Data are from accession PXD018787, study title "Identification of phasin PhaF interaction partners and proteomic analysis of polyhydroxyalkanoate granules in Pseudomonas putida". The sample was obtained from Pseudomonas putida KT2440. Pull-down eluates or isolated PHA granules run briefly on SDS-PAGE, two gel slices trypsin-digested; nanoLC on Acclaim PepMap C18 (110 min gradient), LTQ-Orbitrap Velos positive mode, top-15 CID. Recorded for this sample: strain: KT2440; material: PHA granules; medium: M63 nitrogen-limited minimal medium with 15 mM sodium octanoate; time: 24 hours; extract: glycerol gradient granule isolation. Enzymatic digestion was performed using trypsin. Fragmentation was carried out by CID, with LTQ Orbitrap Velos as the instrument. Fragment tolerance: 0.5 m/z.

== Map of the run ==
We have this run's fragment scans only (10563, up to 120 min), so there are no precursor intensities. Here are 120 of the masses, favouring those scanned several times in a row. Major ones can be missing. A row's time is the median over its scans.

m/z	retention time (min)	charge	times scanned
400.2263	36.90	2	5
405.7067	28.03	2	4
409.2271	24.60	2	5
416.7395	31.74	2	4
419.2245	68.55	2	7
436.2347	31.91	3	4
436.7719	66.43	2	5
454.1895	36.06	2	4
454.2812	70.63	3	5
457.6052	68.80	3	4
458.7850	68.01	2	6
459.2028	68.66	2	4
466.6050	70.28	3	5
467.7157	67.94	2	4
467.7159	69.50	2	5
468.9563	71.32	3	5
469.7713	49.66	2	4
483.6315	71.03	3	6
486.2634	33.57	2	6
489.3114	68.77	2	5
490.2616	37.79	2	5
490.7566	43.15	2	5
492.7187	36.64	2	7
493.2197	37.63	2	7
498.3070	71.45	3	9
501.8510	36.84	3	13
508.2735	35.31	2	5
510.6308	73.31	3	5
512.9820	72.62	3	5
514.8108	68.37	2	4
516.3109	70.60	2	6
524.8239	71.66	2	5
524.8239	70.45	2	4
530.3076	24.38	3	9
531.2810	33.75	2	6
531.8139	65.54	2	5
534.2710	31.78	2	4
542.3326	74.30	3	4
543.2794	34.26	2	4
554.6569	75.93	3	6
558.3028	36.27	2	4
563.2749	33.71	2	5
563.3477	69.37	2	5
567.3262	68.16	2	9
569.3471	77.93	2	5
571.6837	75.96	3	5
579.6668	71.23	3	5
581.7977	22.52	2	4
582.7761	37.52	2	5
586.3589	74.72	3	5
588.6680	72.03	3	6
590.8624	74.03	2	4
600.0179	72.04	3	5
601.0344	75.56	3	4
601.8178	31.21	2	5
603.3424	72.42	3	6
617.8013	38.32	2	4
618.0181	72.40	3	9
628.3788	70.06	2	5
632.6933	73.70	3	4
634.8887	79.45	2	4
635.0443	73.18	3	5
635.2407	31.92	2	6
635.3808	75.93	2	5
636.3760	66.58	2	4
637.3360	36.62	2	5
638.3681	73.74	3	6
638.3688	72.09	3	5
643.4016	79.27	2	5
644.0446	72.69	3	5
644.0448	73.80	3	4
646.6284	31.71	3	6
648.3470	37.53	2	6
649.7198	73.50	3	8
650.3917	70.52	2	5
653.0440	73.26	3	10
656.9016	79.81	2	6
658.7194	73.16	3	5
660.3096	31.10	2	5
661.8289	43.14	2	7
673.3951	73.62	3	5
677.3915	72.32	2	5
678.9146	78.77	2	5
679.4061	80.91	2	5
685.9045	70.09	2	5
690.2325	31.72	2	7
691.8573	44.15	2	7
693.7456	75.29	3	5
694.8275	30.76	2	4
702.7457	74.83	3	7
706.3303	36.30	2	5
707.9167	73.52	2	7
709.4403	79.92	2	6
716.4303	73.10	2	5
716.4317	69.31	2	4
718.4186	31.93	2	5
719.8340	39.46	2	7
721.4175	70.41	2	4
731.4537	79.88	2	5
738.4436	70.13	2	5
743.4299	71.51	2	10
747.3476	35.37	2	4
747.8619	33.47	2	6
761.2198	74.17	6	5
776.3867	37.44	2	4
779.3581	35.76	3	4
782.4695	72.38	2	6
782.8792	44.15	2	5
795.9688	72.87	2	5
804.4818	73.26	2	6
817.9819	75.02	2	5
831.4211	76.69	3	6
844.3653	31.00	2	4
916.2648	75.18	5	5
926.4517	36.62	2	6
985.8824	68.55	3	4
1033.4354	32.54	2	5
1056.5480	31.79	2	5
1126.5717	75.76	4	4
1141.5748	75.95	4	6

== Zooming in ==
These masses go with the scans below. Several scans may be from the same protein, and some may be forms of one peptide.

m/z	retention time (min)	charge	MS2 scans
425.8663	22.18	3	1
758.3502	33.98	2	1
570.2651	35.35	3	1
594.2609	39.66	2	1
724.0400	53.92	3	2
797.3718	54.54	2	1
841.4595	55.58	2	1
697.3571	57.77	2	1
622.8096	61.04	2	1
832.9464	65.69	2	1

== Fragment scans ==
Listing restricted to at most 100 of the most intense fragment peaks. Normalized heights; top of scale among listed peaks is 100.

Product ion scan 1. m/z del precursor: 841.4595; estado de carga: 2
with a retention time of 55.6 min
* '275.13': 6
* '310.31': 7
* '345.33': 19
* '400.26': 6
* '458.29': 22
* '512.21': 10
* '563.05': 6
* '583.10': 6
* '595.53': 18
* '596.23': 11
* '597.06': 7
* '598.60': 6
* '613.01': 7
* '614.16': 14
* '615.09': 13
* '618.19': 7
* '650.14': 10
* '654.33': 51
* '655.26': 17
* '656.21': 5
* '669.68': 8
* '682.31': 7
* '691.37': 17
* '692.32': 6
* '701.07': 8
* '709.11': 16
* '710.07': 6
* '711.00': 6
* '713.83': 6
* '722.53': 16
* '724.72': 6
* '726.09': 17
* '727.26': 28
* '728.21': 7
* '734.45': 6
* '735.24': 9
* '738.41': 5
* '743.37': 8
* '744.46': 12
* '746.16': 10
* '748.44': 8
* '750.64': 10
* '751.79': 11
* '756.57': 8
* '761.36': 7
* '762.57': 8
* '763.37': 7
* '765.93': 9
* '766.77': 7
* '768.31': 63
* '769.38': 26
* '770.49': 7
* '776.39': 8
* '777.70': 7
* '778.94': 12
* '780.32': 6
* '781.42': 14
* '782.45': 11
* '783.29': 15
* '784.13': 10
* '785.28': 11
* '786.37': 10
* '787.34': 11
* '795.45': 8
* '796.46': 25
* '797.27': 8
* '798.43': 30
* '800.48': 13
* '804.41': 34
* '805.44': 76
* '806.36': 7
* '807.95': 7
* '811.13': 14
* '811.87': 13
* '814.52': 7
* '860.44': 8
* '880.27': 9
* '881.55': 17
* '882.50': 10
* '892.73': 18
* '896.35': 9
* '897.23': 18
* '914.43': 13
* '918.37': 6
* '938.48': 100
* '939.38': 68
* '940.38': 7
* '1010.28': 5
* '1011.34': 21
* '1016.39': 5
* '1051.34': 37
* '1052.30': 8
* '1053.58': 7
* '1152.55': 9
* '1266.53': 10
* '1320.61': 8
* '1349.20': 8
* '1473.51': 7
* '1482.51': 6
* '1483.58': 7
Ranked matches:
* QASENTLGLNPVIGIR | confident, 99%
From: Poly(3-hydroxyalkanoate) polymerase 1 (phaA, Q88D25)
Peak identities:
345.33,y3
458.29,y4
512.21,b5-H2O
614.16,b6-NH3
654.33,y6
655.26,y6 isotope
727.26,b7-NH3
728.21,b7-NH3 isotope
744.46,b7
768.31,y7
769.38,y7 isotope
783.29,b8-H2O
784.13,b8-H2O isotope
881.55,y8
882.50,y8 isotope
896.35,b9-H2O
914.43,b9
938.48,y9
939.38,y9 isotope
1010.28,b10-H2O
1011.34,b10-NH3
1051.34,y10
1052.30,y10 isotope
1152.55,y11
1266.53,y12
1320.61,b13-NH3

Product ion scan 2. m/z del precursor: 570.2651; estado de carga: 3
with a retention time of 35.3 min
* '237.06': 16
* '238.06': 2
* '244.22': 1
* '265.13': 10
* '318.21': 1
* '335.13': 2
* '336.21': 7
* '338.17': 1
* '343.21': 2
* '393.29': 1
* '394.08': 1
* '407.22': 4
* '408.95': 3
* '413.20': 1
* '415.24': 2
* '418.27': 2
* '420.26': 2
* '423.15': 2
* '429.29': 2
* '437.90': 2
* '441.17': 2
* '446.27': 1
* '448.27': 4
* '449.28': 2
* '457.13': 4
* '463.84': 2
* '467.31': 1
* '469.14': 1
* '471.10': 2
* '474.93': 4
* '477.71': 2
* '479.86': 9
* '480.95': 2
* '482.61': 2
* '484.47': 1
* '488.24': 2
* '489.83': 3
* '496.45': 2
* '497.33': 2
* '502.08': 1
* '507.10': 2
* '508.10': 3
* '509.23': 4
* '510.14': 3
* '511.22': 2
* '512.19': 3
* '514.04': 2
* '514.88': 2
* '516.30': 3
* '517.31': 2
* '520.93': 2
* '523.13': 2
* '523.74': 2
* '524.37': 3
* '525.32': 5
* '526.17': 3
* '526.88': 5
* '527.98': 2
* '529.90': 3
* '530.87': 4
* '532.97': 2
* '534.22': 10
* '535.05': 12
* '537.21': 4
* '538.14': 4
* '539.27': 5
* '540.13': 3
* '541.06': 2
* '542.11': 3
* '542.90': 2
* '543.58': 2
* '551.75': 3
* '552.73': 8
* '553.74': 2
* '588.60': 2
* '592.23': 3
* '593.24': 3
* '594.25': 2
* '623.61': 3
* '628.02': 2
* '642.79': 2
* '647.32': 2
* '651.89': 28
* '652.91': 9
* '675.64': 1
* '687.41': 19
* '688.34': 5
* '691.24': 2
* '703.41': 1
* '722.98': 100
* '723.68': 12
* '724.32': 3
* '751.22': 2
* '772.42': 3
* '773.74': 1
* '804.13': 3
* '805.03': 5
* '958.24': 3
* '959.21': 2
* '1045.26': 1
Ranked matches:
* TYAAGEASPGTYVHER | confident, 99%
From: Poly(3-hydroxyalkanoate) polymerase 1 (phaA, Q88D25)
Peak identities:
237.06,a2
265.13,b2
336.21,b3
407.22,b4
479.86,y8++
593.24,b6
651.89,y12++
687.41,y13++
722.98,y14++

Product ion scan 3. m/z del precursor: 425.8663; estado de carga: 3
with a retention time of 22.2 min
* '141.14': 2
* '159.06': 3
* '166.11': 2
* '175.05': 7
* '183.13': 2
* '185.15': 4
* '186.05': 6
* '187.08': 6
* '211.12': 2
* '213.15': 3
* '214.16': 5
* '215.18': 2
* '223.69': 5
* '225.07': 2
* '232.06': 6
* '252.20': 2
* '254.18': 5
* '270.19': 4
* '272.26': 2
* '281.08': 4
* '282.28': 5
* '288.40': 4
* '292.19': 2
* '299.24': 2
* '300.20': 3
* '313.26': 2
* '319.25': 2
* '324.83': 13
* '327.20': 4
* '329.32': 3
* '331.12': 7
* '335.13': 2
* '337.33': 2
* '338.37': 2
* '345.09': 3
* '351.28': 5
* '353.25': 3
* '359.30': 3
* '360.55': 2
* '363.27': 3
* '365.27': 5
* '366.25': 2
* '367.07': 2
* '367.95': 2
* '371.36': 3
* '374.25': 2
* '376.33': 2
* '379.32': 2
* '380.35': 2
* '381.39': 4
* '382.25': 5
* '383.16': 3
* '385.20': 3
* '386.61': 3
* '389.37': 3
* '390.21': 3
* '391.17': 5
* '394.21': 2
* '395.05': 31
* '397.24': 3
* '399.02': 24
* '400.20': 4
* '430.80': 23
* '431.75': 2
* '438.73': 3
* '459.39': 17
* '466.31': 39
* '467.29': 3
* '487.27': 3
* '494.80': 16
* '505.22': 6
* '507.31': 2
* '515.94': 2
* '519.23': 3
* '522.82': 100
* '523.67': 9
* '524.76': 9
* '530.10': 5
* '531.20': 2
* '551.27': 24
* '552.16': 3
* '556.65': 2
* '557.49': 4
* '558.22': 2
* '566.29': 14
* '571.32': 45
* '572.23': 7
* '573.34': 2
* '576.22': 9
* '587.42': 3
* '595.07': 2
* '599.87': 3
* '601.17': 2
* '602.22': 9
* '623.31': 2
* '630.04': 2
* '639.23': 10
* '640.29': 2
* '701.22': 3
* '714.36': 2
Ranked matches:
* [Carbamidomethyl]-SSLAPDSDDRR | likely, 70%
From: Poly(3-hydroxyalkanoate) polymerase 1 (phaA, Q88D25), if the peptide is right
Peak identities:
175.05,y1
232.06,b2
324.83,y5++
331.12,y2
345.09,b3
430.80,y7++
466.31,y8++
522.82,y9++
551.27,b10++
566.29,y10++

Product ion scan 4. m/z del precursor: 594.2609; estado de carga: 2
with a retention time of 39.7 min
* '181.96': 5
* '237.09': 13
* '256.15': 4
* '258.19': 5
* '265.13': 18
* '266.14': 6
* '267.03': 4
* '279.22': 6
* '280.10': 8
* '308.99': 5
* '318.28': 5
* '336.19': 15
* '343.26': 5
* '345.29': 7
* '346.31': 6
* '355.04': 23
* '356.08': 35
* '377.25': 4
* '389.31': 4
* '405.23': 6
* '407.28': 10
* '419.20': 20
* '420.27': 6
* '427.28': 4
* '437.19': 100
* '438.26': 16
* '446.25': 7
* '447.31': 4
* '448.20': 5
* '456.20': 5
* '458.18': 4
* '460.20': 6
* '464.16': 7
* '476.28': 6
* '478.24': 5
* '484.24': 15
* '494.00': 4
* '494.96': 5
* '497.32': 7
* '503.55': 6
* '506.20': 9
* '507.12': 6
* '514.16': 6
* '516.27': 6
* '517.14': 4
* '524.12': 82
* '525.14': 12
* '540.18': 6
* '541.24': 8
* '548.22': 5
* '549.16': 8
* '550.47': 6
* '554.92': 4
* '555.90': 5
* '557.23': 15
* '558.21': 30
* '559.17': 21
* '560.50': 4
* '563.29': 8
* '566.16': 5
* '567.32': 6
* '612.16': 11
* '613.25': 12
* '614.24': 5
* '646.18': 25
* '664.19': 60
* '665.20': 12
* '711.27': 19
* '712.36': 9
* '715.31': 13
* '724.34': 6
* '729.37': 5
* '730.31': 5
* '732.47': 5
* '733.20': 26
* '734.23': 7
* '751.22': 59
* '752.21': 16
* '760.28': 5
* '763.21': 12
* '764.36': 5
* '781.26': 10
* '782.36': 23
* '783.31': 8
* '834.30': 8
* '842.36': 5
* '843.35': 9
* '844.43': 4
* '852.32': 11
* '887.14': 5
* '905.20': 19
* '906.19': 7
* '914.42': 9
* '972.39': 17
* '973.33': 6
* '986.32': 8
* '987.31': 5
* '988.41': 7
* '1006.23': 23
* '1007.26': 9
Compared with scan 2, the neutral mass is about 521.27 Da lighter. The peaks in common include that scan's b2, b3 and b4.
Ranked matches:
* TYAAGEASPGTY | confident, 99%
From: Poly(3-hydroxyalkanoate) polymerase 1 (phaA, Q88D25)
Peak identities:
181.96,y1
237.09,a2
265.13,b2
336.19,b3
407.28,b4
437.19,y4
438.26,y4 isotope
446.25,b5-H2O
464.16,b5
506.20,y5-H2O
524.12,y5
525.14,y5 isotope
646.18,b7-H2O
664.19,b7
665.20,b7 isotope
724.34,y7
733.20,b8-H2O
734.23,b8-H2O isotope
751.22,b8
752.21,b8 isotope
763.21,y8-H2O
764.36,y8-H2O isotope
781.26,y8
834.30,y9-H2O
852.32,y9
905.20,b10
906.19,b10 isotope
988.41,b11-H2O
1006.23,b11
1007.26,b11 isotope

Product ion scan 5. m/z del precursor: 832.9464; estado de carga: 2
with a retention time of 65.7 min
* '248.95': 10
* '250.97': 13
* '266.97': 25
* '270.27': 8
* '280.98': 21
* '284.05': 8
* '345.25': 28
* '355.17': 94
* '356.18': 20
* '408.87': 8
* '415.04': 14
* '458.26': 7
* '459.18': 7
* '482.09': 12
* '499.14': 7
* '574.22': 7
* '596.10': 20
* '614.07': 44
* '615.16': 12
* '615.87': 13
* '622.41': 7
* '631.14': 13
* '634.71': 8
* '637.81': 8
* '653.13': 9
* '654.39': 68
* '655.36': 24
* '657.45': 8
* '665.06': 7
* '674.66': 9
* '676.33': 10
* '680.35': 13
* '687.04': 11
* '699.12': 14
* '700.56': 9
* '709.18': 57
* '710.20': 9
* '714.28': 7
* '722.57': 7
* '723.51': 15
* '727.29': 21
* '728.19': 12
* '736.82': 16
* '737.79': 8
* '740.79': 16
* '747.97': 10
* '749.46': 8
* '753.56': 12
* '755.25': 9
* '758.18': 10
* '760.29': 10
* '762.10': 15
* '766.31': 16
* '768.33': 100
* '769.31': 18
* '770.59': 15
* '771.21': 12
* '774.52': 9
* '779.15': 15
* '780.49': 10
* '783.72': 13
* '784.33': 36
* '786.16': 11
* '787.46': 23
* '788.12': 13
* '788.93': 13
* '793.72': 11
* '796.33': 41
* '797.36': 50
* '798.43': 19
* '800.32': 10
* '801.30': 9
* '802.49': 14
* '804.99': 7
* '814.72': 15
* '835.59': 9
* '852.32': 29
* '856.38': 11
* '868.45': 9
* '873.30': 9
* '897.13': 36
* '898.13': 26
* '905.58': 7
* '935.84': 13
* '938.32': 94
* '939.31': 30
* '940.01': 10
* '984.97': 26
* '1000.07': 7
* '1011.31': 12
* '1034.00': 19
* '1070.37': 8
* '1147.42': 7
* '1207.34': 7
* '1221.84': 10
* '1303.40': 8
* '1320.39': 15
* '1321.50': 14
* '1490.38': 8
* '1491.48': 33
Relative to scan 1, this peptide measures about 17.03 Da lighter. Shared peaks include scan 1's y3, y4, y6, y7 and y9. Moved by the same mass: scan 1's b7 to 727.29, b9 to 897.13.
Ranked matches:
* [Gln->pyro-Glu]-QASENTLGLNPVIGIR | confident, 99%
From: Poly(3-hydroxyalkanoate) polymerase 1 (phaA, Q88D25)
Peak identities:
345.25,y3
458.26,y4
596.10,b6-H2O
614.07,b6
615.16,b6 isotope
654.39,y6
655.36,y6 isotope
709.18,b7-H2O
727.29,b7
728.19,b7 isotope
766.31,b8-H2O
768.33,y7
769.31,y7 isotope
784.33,b8
897.13,b9
898.13,b9 isotope
938.32,y9
939.31,y9 isotope
1011.31,b10
1207.34,b12
1303.40,b13-NH3

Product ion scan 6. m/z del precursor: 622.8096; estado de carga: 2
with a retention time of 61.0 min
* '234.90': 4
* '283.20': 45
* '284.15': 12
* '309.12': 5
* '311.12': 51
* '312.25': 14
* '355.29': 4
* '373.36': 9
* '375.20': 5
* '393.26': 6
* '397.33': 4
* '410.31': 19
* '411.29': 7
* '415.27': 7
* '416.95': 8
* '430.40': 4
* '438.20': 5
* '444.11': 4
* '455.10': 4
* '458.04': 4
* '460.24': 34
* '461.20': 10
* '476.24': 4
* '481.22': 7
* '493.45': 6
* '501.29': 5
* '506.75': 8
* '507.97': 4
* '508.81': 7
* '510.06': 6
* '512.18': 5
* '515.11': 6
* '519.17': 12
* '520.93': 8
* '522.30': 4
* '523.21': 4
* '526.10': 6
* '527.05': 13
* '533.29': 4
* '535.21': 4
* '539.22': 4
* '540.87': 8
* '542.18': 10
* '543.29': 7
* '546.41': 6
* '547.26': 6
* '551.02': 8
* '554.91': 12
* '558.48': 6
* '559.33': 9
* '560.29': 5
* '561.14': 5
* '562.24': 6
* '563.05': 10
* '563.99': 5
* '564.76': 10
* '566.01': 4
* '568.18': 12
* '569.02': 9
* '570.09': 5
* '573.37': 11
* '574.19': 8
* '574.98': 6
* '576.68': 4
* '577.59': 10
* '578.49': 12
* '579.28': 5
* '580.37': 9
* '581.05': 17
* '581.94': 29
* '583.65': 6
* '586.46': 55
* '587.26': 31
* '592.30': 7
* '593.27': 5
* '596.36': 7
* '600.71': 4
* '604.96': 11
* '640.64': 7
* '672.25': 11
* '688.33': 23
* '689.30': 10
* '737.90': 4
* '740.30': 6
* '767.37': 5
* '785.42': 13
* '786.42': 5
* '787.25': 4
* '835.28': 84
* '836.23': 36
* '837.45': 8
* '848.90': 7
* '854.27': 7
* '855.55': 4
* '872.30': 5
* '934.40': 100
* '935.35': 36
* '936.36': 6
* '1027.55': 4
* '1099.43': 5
Ranked matches:
* FYVFDLSPEK | confident, 99%
From: Poly(3-hydroxyalkanoate) polymerase 1 (phaA, Q88D25)
Peak identities:
283.20,a2
311.12,b2
410.31,b3
411.29,b3 isotope
460.24,y4
461.20,y4 isotope
539.22,b4-H2O
573.37,y5
672.25,b5
688.33,y6
689.30,y6 isotope
767.37,b6-H2O
785.42,b6
786.42,b6 isotope
835.28,y7
836.23,y7 isotope
934.40,y8
935.35,y8 isotope

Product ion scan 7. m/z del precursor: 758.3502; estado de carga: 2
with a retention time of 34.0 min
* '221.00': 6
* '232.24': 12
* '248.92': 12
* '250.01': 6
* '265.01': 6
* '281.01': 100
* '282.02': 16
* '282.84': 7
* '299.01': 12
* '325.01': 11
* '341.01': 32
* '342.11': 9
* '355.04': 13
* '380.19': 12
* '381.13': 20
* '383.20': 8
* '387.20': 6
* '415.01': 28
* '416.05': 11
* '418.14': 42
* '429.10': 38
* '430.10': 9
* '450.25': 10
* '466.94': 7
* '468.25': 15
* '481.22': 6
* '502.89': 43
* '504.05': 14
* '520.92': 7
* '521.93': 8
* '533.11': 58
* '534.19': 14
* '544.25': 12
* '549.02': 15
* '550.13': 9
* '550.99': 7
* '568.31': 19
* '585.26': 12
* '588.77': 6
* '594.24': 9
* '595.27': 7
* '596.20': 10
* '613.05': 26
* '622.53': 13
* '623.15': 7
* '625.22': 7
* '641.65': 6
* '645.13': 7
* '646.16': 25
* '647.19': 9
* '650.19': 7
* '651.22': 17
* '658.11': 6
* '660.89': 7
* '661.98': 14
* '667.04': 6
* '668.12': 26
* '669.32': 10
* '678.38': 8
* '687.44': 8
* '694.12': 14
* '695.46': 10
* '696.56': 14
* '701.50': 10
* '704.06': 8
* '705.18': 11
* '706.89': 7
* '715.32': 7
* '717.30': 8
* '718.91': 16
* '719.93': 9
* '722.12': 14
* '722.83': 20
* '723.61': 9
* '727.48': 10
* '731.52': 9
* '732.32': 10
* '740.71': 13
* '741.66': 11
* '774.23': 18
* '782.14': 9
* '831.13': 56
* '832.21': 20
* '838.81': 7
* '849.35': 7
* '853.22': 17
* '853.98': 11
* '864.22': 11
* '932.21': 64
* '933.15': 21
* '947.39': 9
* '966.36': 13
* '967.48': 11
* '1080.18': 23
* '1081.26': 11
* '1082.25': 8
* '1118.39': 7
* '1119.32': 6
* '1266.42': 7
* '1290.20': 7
Ranked matches:
* QPGDSVTGGAIN[Deamidated]GEGR | confident, 99%
From: P-type Cu(+) transporter (cadA-II, Q88QA8)
Peak identities:
265.01,b3-H2O
418.14,y4
533.11,y5
534.19,y5 isotope
646.16,y6
647.19,y6 isotope
667.04,b7-H2O
668.12,b7-NH3
669.32,b7-NH3 isotope
717.30,y7
774.23,y8
782.14,b9-NH3
831.13,y9
832.21,y9 isotope
853.22,b10-NH3
932.21,y10
933.15,y10 isotope
966.36,b11-NH3
1118.39,y12
1266.42,b14-H2O

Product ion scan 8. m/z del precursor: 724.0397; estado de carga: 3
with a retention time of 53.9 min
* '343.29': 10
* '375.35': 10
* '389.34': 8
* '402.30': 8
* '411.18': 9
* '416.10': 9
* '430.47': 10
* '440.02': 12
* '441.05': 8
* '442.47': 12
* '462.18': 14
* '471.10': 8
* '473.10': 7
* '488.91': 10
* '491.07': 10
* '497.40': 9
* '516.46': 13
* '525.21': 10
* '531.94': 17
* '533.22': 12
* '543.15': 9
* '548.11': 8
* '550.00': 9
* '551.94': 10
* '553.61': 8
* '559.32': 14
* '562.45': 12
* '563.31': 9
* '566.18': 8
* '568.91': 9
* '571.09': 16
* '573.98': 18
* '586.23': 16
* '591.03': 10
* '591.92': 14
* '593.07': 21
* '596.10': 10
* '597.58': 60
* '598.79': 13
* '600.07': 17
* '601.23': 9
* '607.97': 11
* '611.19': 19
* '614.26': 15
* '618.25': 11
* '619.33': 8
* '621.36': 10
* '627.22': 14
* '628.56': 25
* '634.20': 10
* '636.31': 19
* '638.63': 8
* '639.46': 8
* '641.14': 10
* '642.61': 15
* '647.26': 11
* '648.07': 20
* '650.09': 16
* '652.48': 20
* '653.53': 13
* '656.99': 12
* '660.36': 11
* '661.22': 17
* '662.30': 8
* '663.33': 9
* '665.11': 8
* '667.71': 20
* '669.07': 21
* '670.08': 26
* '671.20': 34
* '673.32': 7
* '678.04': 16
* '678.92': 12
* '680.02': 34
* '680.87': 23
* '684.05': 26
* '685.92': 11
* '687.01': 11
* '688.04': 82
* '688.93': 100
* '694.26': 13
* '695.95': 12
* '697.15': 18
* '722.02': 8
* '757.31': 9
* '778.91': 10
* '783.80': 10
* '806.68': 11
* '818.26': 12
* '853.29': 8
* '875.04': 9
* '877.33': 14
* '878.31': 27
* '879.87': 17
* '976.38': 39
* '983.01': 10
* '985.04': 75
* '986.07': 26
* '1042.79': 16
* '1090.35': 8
Ranked matches:
* SNPLTRPDALEVC[Carbamidomethyl]GTAIDLK | confident, 99%
From: Poly(3-hydroxyalkanoate) polymerase 1 (phaA, Q88D25)
Peak identities:
375.35,y3
559.32,y5
597.58,b11++
660.36,y6
806.68,b15++
877.33,y8
976.38,y9
985.04,y18++

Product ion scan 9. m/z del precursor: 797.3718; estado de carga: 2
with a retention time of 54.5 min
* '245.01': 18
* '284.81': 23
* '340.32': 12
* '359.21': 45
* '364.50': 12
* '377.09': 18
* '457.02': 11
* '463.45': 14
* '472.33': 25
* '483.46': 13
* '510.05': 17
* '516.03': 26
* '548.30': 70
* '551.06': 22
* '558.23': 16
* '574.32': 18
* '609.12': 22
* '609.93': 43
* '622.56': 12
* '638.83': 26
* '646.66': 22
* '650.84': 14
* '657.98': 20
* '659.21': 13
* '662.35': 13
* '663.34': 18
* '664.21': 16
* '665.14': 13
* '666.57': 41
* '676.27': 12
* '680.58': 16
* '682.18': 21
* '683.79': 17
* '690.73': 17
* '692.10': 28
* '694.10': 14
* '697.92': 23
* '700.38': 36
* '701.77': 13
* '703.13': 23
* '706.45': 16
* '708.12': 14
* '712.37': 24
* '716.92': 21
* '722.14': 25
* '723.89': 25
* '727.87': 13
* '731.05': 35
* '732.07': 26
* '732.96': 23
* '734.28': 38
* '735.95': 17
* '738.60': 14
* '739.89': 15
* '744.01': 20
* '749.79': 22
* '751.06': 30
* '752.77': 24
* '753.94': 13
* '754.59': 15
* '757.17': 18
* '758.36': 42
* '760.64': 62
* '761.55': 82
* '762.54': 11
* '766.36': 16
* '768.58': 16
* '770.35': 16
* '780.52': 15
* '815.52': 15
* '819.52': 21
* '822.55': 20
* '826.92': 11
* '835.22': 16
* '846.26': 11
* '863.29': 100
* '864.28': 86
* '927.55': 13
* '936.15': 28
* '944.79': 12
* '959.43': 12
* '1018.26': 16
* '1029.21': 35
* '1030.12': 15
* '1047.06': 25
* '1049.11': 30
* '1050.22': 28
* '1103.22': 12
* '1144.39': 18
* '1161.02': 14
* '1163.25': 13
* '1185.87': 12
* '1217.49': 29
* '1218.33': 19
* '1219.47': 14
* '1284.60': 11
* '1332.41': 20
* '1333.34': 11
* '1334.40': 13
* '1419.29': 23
Ranked matches:
* FNDPAWSNNPLYR | confident, 99%
From: Poly(3-hydroxyalkanoate) polymerase 1 (phaA, Q88D25)
Peak identities:
245.01,b2-NH3
359.21,b3-H2O
377.09,b3
457.02,b4-NH3
548.30,y4
662.35,y5
666.57,y11++
723.89,y12++
731.05,b6
863.29,y7
1049.11,y8
1217.49,y10
1218.33,y10 isotope
1332.41,y11
1333.34,y11 isotope

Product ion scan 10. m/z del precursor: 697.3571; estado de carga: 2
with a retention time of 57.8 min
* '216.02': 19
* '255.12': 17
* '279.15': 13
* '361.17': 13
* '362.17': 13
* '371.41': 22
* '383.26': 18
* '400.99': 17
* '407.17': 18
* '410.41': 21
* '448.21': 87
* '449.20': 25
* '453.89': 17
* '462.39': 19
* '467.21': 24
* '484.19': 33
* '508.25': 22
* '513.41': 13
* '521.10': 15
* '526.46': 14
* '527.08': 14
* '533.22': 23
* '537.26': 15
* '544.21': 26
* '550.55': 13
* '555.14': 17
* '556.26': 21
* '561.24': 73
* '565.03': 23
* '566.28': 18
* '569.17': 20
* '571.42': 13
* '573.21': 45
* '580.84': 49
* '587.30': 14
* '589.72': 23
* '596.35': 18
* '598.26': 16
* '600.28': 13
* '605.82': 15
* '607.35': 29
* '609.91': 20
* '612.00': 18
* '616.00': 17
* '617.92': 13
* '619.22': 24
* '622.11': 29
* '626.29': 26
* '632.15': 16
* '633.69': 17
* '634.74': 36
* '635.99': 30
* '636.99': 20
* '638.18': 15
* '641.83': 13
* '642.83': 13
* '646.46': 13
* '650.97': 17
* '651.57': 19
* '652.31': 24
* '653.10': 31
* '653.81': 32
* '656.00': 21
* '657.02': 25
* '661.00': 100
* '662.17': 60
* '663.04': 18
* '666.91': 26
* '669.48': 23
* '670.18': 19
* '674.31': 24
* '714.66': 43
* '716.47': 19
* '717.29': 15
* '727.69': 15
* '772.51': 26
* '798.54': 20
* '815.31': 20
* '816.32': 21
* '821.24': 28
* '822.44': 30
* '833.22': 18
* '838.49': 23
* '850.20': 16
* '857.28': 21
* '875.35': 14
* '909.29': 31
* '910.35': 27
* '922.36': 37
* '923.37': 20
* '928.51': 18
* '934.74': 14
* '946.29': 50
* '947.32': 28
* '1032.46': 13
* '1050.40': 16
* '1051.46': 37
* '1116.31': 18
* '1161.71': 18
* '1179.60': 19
Ranked matches:
* SQQQTFIISWR | confident, 99%
From: Poly(3-hydroxyalkanoate) polymerase 1 (phaA, Q88D25)
Peak identities:
216.02,b2
361.17,y2
448.21,y3
449.20,y3 isotope
544.21,y4-NH3
555.14,b5-H2O
561.24,y4
573.21,b5
653.81,y10++
674.31,y5
815.31,b7-H2O
816.32,b7-NH3
821.24,y6
833.22,b7
922.36,y7
923.37,y7 isotope
946.29,b8
947.32,b8 isotope
1050.40,y8

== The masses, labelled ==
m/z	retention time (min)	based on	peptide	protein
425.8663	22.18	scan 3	[Carbamidomethyl]-SSLAPDSDDRR (uncertain)	phaA, if the peptide is right
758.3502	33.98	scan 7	QPGDSVTGGAIN[Deamidated]GEGR	cadA-II
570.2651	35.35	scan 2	TYAAGEASPGTYVHER	phaA
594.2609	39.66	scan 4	TYAAGEASPGTY	phaA
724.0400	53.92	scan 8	SNPLTRPDALEVC[Carbamidomethyl]GTAIDLK	phaA
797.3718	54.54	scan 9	FNDPAWSNNPLYR	phaA
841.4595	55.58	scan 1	QASENTLGLNPVIGIR	phaA
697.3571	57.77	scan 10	SQQQTFIISWR	phaA
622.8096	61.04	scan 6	FYVFDLSPEK	phaA
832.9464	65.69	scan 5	[Gln->pyro-Glu]-QASENTLGLNPVIGIR	phaA

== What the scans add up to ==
- Scans 1, 2, 4, 5, 6, 8, 9 and 10: 7 peptides of Poly(3-hydroxyalkanoate) polymerase 1 (phaA, Q88D25). These scans cover residues 12-27, 79-91, 228-237, 246-256, 418-437 and 544-559 of its 559 residues. Scan 3 may belong here too.